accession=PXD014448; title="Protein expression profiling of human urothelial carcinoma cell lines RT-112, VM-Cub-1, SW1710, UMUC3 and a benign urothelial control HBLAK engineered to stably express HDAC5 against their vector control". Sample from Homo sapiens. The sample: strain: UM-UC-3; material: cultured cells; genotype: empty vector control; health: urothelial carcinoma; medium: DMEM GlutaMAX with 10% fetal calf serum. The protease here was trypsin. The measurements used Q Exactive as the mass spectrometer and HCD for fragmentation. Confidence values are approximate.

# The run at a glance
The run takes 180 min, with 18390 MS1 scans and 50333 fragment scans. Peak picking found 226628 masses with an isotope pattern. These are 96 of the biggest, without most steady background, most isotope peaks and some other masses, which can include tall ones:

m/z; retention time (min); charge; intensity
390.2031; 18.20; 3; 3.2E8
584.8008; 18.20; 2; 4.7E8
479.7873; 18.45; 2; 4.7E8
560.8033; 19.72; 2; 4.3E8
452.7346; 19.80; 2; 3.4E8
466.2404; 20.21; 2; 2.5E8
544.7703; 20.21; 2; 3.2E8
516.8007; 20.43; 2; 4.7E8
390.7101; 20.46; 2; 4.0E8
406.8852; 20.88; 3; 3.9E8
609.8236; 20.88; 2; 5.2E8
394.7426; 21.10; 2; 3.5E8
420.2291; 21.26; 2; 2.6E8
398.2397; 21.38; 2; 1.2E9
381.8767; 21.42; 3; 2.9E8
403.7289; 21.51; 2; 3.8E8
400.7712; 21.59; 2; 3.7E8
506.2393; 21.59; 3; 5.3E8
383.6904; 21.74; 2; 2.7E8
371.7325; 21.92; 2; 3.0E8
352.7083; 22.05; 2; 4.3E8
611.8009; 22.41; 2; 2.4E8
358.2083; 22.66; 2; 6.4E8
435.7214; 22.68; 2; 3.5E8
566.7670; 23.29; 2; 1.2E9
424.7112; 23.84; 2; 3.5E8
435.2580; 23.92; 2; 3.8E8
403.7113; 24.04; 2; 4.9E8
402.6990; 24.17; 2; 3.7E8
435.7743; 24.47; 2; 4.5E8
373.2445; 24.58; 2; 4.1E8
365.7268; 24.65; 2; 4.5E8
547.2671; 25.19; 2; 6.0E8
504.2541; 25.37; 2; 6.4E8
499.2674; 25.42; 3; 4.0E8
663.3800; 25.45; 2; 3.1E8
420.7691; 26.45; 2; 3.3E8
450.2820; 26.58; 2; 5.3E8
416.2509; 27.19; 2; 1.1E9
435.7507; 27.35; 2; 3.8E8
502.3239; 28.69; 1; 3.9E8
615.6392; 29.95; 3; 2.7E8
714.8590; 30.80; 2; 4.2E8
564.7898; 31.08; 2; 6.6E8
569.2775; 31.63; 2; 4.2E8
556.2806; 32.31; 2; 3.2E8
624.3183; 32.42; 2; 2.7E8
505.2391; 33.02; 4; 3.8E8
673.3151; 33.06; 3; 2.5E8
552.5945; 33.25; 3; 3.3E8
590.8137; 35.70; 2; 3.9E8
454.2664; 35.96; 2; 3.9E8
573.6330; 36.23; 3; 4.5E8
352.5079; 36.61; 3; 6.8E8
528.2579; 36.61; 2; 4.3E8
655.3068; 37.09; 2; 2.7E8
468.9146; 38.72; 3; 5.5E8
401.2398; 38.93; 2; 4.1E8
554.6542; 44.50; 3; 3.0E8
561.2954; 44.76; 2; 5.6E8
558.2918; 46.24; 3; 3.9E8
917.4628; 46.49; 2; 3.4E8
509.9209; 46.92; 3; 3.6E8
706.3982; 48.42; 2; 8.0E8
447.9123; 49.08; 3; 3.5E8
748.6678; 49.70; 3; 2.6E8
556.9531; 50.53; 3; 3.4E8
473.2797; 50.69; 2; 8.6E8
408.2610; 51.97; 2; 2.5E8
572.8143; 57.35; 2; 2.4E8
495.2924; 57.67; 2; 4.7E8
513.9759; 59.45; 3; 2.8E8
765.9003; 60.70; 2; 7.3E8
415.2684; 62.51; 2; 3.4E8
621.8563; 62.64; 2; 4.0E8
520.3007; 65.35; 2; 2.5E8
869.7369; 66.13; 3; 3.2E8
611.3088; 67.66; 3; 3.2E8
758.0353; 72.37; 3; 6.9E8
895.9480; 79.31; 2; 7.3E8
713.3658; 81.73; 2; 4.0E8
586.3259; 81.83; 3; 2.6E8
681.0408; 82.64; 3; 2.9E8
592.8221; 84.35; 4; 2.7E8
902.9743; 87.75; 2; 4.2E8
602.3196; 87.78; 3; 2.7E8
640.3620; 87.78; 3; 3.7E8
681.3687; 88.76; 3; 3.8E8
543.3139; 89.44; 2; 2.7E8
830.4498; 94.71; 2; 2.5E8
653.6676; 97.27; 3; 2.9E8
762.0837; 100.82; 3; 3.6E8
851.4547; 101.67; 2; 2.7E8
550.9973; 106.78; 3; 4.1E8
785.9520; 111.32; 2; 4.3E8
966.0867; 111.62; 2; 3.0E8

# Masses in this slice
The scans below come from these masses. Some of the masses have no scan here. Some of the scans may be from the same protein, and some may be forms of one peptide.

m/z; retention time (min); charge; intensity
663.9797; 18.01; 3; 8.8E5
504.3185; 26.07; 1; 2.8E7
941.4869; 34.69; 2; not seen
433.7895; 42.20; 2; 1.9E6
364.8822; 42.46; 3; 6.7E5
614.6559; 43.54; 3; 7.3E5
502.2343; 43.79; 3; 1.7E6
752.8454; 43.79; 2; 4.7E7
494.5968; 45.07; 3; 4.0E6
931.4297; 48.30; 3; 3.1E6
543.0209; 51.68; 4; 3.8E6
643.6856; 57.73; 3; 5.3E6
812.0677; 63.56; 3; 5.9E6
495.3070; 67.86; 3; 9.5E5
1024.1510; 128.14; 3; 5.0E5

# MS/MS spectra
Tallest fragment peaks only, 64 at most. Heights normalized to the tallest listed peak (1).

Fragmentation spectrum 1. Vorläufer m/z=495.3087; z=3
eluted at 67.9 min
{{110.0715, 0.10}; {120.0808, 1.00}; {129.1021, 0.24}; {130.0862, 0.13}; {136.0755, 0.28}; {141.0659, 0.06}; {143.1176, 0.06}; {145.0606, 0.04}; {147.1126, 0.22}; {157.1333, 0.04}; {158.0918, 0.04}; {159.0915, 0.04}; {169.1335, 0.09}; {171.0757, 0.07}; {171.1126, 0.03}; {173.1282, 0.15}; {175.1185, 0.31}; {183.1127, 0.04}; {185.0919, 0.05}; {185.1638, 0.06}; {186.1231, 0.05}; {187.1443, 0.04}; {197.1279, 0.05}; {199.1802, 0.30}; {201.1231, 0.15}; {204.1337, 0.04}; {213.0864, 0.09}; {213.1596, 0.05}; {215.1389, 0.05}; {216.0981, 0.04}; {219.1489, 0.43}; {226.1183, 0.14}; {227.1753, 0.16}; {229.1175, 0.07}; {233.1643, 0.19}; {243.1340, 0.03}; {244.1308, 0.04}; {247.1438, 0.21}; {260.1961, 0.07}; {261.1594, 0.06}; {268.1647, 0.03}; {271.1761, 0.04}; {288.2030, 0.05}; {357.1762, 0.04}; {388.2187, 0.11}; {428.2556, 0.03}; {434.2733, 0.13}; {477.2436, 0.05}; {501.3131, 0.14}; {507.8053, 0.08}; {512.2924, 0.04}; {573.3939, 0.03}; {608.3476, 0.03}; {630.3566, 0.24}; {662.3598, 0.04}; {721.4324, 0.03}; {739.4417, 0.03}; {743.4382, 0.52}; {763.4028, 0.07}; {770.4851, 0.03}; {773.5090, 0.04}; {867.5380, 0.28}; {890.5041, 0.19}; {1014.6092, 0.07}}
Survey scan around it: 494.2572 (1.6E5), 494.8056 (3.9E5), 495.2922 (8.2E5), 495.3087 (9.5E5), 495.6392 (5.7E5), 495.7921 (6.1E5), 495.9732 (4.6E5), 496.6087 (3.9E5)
Sequence: GSVLLFPSRPGLLK [highly likely]
Peak identities:
* 120.0808 = imm. F
* 129.1021 = y1-H2O
* 130.0862 = y1-NH3
* 145.0606 = b2
* 147.1126 = y1
* 187.1443 = y3^2
* 226.1183 = b3-H2O
* 244.1308 = b3
* 260.1961 = y2
* 268.1647 = PGL internal
* 434.2733 = y8^2
* 507.8053 = y9^2
* 608.3476 = PSRPGL internal
* 770.4851 = y7
* 867.5380 = y8
* 1014.6092 = y9

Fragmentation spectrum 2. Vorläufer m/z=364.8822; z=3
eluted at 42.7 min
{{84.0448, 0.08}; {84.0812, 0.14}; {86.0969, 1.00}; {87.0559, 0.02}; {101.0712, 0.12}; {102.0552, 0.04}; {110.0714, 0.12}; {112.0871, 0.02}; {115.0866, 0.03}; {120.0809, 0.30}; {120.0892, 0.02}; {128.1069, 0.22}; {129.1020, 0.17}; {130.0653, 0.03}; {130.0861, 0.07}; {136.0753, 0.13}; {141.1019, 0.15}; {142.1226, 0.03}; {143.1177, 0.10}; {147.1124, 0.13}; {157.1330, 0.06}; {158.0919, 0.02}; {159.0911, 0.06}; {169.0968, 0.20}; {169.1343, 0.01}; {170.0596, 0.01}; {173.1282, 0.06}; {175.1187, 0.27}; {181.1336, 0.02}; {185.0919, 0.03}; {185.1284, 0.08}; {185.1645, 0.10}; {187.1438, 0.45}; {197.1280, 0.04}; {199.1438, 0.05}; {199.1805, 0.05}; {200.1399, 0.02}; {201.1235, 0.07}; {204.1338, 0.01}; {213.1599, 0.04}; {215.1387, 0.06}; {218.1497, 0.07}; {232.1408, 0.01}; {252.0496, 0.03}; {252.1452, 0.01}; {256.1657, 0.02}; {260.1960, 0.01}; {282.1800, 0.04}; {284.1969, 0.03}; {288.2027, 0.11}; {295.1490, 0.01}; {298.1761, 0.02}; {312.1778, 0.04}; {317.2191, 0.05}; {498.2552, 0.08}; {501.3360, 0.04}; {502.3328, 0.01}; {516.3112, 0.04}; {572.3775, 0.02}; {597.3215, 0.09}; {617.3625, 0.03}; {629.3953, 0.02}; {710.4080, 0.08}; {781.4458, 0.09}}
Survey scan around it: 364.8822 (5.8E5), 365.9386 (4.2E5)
Sequence: TLPALVWHR [almost certain]
Peak identities:
* 86.0969 = imm. L/I
* 110.0714 = imm. H
* 112.0871 = imm. R-NH3
* 141.1019 = PA-CO internal
* 157.1330 = AL-CO internal
* 158.0919 = y1-NH3
* 159.0911 = imm. W
* 169.0968 = PA internal
* 175.1187 = y1
* 185.1284 = AL internal
* 185.1645 = LV-CO internal
* 187.1438 = a2
* 197.1280 = b2-H2O
* 213.1599 = LV internal
* 215.1387 = b2
* 282.1800 = LPA internal
* 284.1969 = a3
* 295.1490 = y2-NH3
* 312.1778 = y2
* 498.2552 = y3
* 597.3215 = y4
* 710.4080 = y5

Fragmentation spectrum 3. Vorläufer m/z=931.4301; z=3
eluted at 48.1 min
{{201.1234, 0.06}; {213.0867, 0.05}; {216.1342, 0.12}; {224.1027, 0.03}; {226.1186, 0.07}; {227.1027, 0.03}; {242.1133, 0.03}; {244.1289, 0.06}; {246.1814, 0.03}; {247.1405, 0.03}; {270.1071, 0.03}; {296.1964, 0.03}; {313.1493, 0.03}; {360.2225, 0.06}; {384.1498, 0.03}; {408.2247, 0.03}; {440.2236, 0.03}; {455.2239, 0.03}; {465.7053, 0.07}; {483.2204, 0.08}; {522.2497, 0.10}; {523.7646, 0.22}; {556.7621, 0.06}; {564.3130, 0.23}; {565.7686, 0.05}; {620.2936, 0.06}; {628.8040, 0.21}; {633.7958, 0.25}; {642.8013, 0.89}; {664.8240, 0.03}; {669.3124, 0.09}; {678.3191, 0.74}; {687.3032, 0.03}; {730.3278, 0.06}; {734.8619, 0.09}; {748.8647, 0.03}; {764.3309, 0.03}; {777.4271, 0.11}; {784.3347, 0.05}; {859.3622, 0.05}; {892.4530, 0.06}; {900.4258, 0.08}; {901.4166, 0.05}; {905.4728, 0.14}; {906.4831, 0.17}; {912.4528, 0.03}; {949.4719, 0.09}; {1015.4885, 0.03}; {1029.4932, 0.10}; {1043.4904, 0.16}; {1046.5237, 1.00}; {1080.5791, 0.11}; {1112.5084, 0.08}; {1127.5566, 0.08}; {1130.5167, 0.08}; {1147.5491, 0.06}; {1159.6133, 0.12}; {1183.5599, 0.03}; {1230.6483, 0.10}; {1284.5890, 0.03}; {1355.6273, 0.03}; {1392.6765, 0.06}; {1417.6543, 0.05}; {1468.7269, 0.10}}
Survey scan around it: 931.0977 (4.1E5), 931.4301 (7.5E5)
Sequence: no confident match

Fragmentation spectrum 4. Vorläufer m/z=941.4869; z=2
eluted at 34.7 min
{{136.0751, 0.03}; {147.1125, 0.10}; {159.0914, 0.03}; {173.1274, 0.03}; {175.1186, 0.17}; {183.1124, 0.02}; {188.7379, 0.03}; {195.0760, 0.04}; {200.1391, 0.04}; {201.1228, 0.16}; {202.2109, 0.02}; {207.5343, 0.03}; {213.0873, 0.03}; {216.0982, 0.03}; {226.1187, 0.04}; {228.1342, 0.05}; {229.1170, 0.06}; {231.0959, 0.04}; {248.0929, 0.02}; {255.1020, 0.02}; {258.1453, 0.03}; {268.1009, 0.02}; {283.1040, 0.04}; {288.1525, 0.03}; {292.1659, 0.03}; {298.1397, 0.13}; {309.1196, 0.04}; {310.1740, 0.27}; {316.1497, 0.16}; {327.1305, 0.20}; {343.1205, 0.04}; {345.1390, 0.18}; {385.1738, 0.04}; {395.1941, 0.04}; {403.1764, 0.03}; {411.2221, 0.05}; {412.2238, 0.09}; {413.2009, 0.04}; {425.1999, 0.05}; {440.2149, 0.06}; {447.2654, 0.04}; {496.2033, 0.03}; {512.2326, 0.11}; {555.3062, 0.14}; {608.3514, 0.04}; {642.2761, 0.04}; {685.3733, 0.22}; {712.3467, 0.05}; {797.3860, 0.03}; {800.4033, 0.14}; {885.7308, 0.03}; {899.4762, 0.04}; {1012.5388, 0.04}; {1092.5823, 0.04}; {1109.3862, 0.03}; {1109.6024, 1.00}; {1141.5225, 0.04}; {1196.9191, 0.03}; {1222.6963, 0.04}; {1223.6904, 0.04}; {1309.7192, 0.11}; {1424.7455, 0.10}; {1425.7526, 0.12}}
Sequence: ETNLDSLPLVDTHSK(+57.02)R [more likely than not] or ETNLDSLPLVDTH(+57.02)SKR [less likely]
Localization is not certain.
Peak identities for the first candidate:
* 173.1274 = SL-CO internal
* 175.1186 = y1
* 183.1124 = SL-H2O internal
* 200.1391 = NL-CO internal
* 201.1228 = SL internal
* 213.0873 = b2-H2O
* 216.0982 = TN internal
* 228.1342 = NL internal
* 229.1170 = LD internal
* 231.0959 = b2
* 298.1397 = LDS-H2O internal
* 316.1497 = LDS internal
* 327.1305 = b3-H2O
* 345.1390 = b3
* 413.2009 = DSLP internal
* 440.2149 = b4-H2O
* 447.2654 = y3
* 555.3062 = y9^2
* 642.2761 = b6-H2O
* 685.3733 = y5
* 800.4033 = y6
* 899.4762 = y7
* 1012.5388 = y8
* 1092.5823 = y9-NH3
* 1109.6024 = y9
* 1222.6963 = y10
* 1223.6904 = y10 iso1
* 1309.7192 = y11
* 1424.7455 = y12
* 1425.7526 = y12 iso1

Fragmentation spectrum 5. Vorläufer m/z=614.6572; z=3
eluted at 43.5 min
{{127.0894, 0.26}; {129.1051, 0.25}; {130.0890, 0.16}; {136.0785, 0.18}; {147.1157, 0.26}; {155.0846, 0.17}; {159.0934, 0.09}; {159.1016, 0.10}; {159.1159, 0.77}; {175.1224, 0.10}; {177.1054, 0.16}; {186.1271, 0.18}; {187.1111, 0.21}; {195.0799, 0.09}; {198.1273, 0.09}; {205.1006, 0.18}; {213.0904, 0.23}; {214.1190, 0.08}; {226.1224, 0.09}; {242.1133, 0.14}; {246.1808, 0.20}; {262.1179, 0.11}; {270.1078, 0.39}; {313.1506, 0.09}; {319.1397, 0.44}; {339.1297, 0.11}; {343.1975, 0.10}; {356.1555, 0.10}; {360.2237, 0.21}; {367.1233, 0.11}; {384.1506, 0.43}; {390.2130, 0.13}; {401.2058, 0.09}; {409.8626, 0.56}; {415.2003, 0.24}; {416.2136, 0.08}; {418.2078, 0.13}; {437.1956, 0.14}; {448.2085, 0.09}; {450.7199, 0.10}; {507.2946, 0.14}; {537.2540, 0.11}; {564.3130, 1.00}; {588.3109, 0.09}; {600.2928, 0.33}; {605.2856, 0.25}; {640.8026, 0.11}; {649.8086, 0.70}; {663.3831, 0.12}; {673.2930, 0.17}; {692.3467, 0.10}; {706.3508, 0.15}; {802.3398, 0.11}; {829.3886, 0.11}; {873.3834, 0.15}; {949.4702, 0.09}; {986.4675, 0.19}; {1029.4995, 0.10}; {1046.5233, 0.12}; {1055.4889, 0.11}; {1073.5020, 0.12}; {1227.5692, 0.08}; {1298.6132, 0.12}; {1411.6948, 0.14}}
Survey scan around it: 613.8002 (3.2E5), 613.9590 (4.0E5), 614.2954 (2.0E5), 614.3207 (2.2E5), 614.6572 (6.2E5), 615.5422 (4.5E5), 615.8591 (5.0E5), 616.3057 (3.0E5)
Sequence: no peptide assigned

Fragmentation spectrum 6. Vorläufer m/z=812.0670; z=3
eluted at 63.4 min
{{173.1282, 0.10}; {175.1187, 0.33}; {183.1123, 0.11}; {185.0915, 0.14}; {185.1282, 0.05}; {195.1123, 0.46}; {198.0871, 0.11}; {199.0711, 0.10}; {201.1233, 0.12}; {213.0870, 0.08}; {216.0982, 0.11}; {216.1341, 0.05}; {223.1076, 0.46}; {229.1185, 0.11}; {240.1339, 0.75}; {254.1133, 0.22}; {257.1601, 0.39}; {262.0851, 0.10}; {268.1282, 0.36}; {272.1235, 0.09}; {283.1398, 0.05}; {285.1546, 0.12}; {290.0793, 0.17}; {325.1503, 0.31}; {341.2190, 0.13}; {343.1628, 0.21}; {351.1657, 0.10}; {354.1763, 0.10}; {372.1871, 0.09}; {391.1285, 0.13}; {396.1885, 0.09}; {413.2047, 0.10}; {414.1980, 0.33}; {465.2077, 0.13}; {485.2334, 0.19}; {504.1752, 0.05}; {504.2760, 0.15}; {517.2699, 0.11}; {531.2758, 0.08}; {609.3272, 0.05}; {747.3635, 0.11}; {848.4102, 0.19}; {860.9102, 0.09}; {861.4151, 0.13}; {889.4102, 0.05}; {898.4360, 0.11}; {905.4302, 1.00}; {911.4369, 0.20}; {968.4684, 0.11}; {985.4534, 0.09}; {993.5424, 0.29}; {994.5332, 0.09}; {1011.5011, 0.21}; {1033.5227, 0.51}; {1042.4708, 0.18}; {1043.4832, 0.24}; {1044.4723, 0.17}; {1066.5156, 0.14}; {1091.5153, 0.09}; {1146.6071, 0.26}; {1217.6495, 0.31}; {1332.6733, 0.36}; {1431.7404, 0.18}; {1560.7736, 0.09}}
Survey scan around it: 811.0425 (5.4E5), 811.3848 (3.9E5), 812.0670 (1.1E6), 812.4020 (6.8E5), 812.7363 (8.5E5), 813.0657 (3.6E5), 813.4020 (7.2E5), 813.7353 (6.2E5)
Sequence: (+57.02)-QVQSLTC(+57.02)EVDALKGTNESLER [about even]
Peak identities:
* 173.1282 = SL-CO internal
* 175.1187 = y1
* 183.1123 = SL-H2O internal
* 185.1282 = AL internal
* 198.0871 = QS-H2O internal
* 201.1233 = SL internal
* 216.0982 = QS internal
* 229.1185 = EV internal
* 257.1601 = a2
* 262.0851 = TC(+57.02) internal
* 268.1282 = b2-NH3
* 285.1546 = b2
* 290.0793 = C(+57.02)E internal
* 391.1285 = TC(+57.02)E internal
* 396.1885 = b3-NH3
* 504.1752 = C(+57.02)EVD internal
* 504.2760 = y4
* 517.2699 = y9^2
* 609.3272 = y11^2
* 747.3635 = y6
* 848.4102 = y7
* 860.9102 = y15^2
* 861.4151 = y15^2 iso1
* 905.4302 = y8
* 911.4369 = y16^2
* 1011.5011 = y18^2
* 1033.5227 = y9
* 1066.5156 = y19-H2O^2
* 1146.6071 = y10
* 1217.6495 = y11
* 1332.6733 = y12
* 1431.7404 = y13
* 1560.7736 = y14

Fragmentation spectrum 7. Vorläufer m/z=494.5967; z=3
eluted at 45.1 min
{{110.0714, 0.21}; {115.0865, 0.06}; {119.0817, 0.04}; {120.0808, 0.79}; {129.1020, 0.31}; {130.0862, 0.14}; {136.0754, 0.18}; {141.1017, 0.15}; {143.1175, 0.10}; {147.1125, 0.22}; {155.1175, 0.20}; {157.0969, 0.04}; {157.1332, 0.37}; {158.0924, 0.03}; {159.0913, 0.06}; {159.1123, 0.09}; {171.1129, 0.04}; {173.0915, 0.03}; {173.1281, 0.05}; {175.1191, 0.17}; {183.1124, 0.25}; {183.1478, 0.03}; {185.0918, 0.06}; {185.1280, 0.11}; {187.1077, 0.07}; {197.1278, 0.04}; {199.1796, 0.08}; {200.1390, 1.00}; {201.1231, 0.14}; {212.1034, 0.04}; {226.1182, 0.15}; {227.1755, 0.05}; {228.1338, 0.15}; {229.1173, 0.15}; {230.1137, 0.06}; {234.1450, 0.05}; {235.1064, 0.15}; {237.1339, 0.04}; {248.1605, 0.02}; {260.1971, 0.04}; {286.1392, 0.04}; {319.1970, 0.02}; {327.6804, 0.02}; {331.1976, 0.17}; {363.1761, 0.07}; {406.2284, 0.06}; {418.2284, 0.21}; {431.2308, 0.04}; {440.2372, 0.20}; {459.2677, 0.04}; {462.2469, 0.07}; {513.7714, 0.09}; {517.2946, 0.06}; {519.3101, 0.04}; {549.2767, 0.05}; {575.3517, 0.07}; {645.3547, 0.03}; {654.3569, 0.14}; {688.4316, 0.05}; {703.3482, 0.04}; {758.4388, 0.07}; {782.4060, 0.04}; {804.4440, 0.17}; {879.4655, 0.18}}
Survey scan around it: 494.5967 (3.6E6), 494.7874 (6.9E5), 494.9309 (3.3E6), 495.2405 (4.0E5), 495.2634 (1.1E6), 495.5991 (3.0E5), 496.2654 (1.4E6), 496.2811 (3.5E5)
Sequence: NILDFPQHVSPSK [almost certain]
Peak identities:
* 110.0714 = imm. H
* 120.0808 = imm. F
* 129.1020 = y1-H2O
* 130.0862 = y1-NH3
* 147.1125 = y1
* 157.0969 = y3-H2O^2
* 159.1123 = VS-CO internal
* 185.0918 = SP internal
* 187.1077 = VS internal
* 199.1796 = IL-CO internal
* 200.1390 = a2
* 201.1231 = LD-CO internal
* 226.1182 = PQ internal
* 227.1755 = IL internal
* 228.1338 = b2
* 229.1173 = LD internal
* 234.1450 = y2
* 237.1339 = HV internal
* 327.6804 = y6^2
* 331.1976 = y3
* 363.1761 = PQH internal
* 418.2284 = y4
* 431.2308 = y8-H2O^2
* 440.2372 = y8^2
* 462.2469 = PQHV internal
* 513.7714 = y9^2
* 517.2946 = y5
* 549.2767 = PQHVS internal
* 654.3569 = y6
* 782.4060 = y7
* 879.4655 = y8

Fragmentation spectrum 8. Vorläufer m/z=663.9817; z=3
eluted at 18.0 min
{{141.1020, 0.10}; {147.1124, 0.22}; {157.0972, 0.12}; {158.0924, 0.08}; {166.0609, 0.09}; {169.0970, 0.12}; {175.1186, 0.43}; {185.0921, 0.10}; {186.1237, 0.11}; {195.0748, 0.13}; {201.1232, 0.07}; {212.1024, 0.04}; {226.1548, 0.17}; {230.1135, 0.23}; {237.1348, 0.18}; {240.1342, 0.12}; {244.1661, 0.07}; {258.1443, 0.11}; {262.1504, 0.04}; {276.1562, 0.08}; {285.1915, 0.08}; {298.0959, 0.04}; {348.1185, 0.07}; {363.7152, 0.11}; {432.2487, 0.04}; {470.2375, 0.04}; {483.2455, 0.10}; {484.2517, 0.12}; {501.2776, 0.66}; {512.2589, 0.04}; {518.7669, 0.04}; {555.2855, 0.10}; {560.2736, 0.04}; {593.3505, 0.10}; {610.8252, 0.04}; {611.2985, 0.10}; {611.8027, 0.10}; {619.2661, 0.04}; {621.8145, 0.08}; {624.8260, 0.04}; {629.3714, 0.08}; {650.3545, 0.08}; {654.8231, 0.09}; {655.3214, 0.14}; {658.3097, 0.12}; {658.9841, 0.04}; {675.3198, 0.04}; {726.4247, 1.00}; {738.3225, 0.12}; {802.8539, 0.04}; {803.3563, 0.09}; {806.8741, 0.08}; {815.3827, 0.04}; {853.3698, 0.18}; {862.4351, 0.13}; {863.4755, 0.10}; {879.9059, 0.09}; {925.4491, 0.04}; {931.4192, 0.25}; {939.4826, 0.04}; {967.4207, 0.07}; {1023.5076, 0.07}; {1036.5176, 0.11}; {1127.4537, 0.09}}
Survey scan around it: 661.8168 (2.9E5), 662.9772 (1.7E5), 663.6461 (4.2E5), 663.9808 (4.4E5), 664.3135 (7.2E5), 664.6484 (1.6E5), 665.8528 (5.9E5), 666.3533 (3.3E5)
Sequence: KGVTEC(+57.02)YEC(+57.02)HPKPTQR [almost certain]
Peak identities:
* 157.0972 = GV internal
* 158.0924 = y1-NH3
* 169.0970 = b2-NH3
* 175.1186 = y1
* 186.1237 = b2
* 201.1232 = VT internal
* 212.1024 = TQ-H2O internal
* 226.1548 = PK internal
* 230.1135 = TQ internal
* 258.1443 = b5^2
* 285.1915 = b3
* 298.0959 = C(+57.02)H internal
* 363.7152 = y6^2
* 432.2487 = y7^2
* 484.2517 = y4-NH3
* 501.2776 = y4
* 512.2589 = y8^2
* 629.3714 = y5
* 658.3097 = y10^2
* 675.3198 = b6
* 726.4247 = y6
* 738.3225 = y11^2
* 802.8539 = y12^2
* 853.3698 = y13^2
* 863.4755 = y7
* 931.4192 = y15^2
* 967.4207 = b8
* 1023.5076 = y8
* 1127.4537 = b9

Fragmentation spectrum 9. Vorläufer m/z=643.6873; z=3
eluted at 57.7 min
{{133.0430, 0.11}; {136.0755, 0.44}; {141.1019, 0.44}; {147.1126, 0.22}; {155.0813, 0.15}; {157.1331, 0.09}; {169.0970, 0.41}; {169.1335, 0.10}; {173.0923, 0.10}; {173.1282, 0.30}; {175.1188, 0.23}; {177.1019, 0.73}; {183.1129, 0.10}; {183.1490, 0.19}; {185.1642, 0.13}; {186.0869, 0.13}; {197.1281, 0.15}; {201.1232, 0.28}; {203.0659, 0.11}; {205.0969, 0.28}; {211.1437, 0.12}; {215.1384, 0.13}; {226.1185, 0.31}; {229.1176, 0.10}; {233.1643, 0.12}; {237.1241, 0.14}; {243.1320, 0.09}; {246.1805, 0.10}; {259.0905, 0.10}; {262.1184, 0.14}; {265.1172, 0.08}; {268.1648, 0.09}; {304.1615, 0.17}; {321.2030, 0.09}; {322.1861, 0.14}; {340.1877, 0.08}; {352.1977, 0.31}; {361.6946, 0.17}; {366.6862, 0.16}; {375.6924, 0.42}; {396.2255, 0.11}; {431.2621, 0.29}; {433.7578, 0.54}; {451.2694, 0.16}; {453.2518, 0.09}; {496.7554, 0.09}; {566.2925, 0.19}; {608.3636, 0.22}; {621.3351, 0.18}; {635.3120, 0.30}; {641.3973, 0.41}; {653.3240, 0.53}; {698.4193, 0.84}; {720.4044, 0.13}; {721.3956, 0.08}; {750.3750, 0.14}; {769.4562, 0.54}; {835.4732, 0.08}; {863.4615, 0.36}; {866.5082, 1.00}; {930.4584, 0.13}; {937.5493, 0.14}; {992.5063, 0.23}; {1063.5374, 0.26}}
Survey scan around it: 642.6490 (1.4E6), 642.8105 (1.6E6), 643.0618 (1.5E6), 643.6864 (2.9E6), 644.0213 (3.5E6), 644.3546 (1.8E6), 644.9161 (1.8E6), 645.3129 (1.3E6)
Sequence: LTHVDSPLEAPAGPLGQVK [almost certain]
Peak identities:
* 141.1019 = AP-CO internal
* 147.1126 = y1
* 155.0813 = GP internal
* 169.0970 = AP internal
* 183.1490 = PL-CO internal
* 186.0869 = GQ internal
* 197.1281 = b2-H2O
* 203.0659 = DS internal
* 211.1437 = PL internal
* 215.1384 = b2
* 226.1185 = PAG internal
* 243.1320 = LE internal
* 246.1805 = y2
* 268.1648 = GPL internal
* 321.2030 = y6^2
* 340.1877 = PLE internal
* 352.1977 = b3
* 366.6862 = b7-H2O^2
* 375.6924 = b7^2
* 396.2255 = PLGQ internal
* 431.2621 = y4
* 433.7578 = y9^2
* 451.2694 = b4
* 496.7554 = b9^2
* 566.2925 = b5
* 635.3120 = b6-H2O
* 641.3973 = y6
* 653.3240 = b6
* 698.4193 = y7
* 750.3750 = b7
* 769.4562 = y8
* 863.4615 = b8
* 866.5082 = y9
* 937.5493 = y10
* 992.5063 = b9
* 1063.5374 = b10

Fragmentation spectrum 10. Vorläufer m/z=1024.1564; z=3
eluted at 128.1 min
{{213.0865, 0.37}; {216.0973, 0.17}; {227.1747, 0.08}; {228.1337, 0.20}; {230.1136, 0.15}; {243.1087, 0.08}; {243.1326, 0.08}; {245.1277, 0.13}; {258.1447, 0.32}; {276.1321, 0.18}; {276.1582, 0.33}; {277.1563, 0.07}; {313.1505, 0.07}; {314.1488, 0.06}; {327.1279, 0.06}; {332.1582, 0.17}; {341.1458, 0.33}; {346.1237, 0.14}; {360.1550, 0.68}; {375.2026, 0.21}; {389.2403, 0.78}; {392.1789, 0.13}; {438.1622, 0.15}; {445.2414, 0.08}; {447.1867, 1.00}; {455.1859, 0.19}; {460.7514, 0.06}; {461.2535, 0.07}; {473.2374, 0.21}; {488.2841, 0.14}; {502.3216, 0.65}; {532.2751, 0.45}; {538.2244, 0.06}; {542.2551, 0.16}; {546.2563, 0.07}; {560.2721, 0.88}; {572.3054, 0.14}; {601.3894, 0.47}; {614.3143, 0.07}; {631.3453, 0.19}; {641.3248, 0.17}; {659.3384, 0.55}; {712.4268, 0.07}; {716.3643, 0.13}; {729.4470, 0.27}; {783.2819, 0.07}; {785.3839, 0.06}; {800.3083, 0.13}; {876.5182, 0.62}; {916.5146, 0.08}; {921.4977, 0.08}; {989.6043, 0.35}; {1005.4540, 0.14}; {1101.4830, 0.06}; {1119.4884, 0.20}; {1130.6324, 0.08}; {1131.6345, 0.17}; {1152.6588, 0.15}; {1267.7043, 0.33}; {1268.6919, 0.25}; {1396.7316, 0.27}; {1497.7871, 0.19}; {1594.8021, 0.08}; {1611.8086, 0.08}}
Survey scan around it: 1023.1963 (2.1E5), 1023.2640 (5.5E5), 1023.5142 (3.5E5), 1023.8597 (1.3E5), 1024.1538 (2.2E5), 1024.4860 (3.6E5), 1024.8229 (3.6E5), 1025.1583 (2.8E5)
Sequence: SPFDIVGSSDNPDQNTEDYLFQVILEK [almost certain]
Peak identities:
* 213.0865 = PD internal
* 216.0973 = NT internal
* 227.1747 = IL internal
* 228.1337 = QV internal
* 243.1087 = QN internal
* 243.1326 = LE internal
* 245.1277 = PF internal
* 258.1447 = y2-H2O
* 276.1321 = FQ internal
* 276.1582 = y2
* 277.1563 = YL internal
* 314.1488 = b3-H2O
* 327.1279 = DNP internal
* 332.1582 = b3
* 341.1458 = PDQ internal
* 346.1237 = TED internal
* 360.1550 = PFD internal
* 375.2026 = FQV internal
* 389.2403 = y3
* 392.1789 = DYL internal
* 447.1867 = b4
* 455.1859 = NPDQ internal
* 473.2374 = PFDI internal
* 488.2841 = LFQV internal
* 502.3216 = y4
* 532.2751 = a5
* 542.2551 = b5-H2O
* 560.2721 = b5
* 572.3054 = PFDIV internal
* 601.3894 = y5
* 631.3453 = a6
* 641.3248 = b6-H2O
* 659.3384 = b6
* 712.4268 = y6-NH3
* 716.3643 = b7
* 729.4470 = y6
* 785.3839 = b8-H2O
* 876.5182 = y7
* 989.6043 = y8
* 1005.4540 = b10
* 1101.4830 = b11-H2O
* 1119.4884 = b11
* 1152.6588 = y9
* 1267.7043 = y10
* 1396.7316 = y11
* 1497.7871 = y12
* 1594.8021 = y13-NH3
* 1611.8086 = y13

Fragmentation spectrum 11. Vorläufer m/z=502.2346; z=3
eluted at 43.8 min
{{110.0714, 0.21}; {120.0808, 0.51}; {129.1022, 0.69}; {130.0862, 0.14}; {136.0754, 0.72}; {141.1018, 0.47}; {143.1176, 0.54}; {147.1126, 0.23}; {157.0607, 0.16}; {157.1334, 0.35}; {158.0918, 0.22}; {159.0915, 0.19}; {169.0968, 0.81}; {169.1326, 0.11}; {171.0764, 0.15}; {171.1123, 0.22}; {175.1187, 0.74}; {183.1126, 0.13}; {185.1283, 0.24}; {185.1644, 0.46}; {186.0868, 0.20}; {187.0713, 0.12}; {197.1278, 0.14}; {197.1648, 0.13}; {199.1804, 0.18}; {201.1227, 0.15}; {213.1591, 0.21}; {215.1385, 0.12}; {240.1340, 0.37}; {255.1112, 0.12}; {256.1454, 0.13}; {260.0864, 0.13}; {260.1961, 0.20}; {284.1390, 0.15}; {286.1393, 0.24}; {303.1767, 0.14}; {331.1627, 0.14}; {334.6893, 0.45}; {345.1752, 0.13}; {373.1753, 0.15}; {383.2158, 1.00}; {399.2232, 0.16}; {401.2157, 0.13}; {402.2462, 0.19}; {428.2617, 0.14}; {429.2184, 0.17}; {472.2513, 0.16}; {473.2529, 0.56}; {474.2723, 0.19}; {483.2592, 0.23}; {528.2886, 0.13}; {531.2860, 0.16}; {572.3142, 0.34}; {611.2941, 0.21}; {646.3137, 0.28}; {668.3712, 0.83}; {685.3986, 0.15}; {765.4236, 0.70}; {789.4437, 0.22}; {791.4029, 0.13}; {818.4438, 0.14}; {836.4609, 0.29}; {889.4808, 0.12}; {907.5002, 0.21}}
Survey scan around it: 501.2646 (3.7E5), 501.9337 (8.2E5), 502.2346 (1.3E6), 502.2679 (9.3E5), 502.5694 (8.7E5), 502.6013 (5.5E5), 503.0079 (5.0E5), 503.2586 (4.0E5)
Sequence: GLPWSC(+57.02)SADEVQR [almost certain]
Peak identities:
* 143.1176 = a2
* 158.0918 = y1-NH3
* 159.0915 = imm. W
* 171.1123 = b2
* 175.1187 = y1
* 303.1767 = y2
* 402.2462 = y3
* 531.2860 = y4
* 646.3137 = y5

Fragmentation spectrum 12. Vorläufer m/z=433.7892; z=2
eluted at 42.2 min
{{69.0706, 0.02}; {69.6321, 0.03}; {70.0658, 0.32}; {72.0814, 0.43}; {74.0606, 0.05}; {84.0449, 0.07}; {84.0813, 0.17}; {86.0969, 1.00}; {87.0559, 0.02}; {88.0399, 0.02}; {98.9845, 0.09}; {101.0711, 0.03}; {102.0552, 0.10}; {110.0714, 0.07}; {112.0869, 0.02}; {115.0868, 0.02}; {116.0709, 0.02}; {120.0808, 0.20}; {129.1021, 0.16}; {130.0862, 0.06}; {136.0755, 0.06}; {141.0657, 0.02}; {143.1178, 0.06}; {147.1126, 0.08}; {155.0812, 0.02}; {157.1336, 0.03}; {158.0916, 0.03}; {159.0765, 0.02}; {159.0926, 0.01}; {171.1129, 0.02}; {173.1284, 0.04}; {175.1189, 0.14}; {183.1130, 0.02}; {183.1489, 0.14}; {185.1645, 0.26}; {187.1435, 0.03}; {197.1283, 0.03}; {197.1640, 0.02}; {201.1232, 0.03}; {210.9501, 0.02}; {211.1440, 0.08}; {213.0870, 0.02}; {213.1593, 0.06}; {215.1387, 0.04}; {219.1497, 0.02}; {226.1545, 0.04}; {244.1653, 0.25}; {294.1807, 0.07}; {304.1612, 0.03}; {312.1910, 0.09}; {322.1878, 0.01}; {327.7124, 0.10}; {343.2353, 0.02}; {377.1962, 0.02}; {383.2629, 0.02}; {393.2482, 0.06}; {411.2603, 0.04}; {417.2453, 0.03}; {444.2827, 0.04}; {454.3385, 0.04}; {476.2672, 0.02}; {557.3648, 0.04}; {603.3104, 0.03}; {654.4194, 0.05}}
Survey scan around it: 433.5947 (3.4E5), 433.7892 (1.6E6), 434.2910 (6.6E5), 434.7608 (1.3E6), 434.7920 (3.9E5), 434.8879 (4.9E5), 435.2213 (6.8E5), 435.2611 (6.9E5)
Sequence: VLPITVPK [almost certain]
Peak identities:
* 70.0658 = imm. P
* 72.0814 = imm. V
* 74.0606 = imm. T
* 84.0813 = imm. K-NH3
* 86.0969 = imm. L/I
* 129.1021 = y1-H2O
* 130.0862 = y1-NH3
* 147.1126 = y1
* 173.1284 = TV-CO internal
* 183.1130 = TV-H2O internal
* 183.1489 = LP-CO internal
* 185.1645 = a2
* 187.1435 = IT-CO internal
* 197.1283 = VP internal
* 201.1232 = TV internal
* 211.1440 = LP internal
* 213.1593 = b2
* 215.1387 = IT internal
* 226.1545 = y2-H2O
* 244.1653 = y2
* 294.1807 = PIT-H2O internal
* 312.1910 = PIT internal
* 327.7124 = y6^2
* 343.2353 = y3
* 411.2603 = PITV internal
* 444.2827 = y4
* 557.3648 = y5
* 654.4194 = y6

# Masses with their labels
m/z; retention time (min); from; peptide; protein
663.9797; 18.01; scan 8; KGVTEC(+57.02)YEC(+57.02)HPKPTQR; UBA2
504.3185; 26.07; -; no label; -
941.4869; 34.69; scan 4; ETNLDSLPLVDTHSK(+57.02)R (uncertain); VIM, if the peptide is right
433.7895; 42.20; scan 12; VLPITVPK; TPX2
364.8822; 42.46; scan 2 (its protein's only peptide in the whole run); TLPALVWHR; DENND10 (or a close relative) (rests on one peptide)
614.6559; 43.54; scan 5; no label; -
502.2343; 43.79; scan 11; GLPWSC(+57.02)SADEVQR; HNRNPH1
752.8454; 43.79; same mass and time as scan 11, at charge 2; GLPWSC(+57.02)SADEVQR; HNRNPH1
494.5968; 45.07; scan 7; NILDFPQHVSPSK; THOP1
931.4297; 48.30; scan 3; no label; -
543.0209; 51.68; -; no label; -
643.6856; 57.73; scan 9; LTHVDSPLEAPAGPLGQVK; ESYT1
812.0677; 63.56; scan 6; (+57.02)-QVQSLTC(+57.02)EVDALKGTNESLER (uncertain); VIM, if the peptide is right
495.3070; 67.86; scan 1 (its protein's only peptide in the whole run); GSVLLFPSRPGLLK; WDR6 (rests on one peptide)
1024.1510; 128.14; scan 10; SPFDIVGSSDNPDQNTEDYLFQVILEK; PRKCI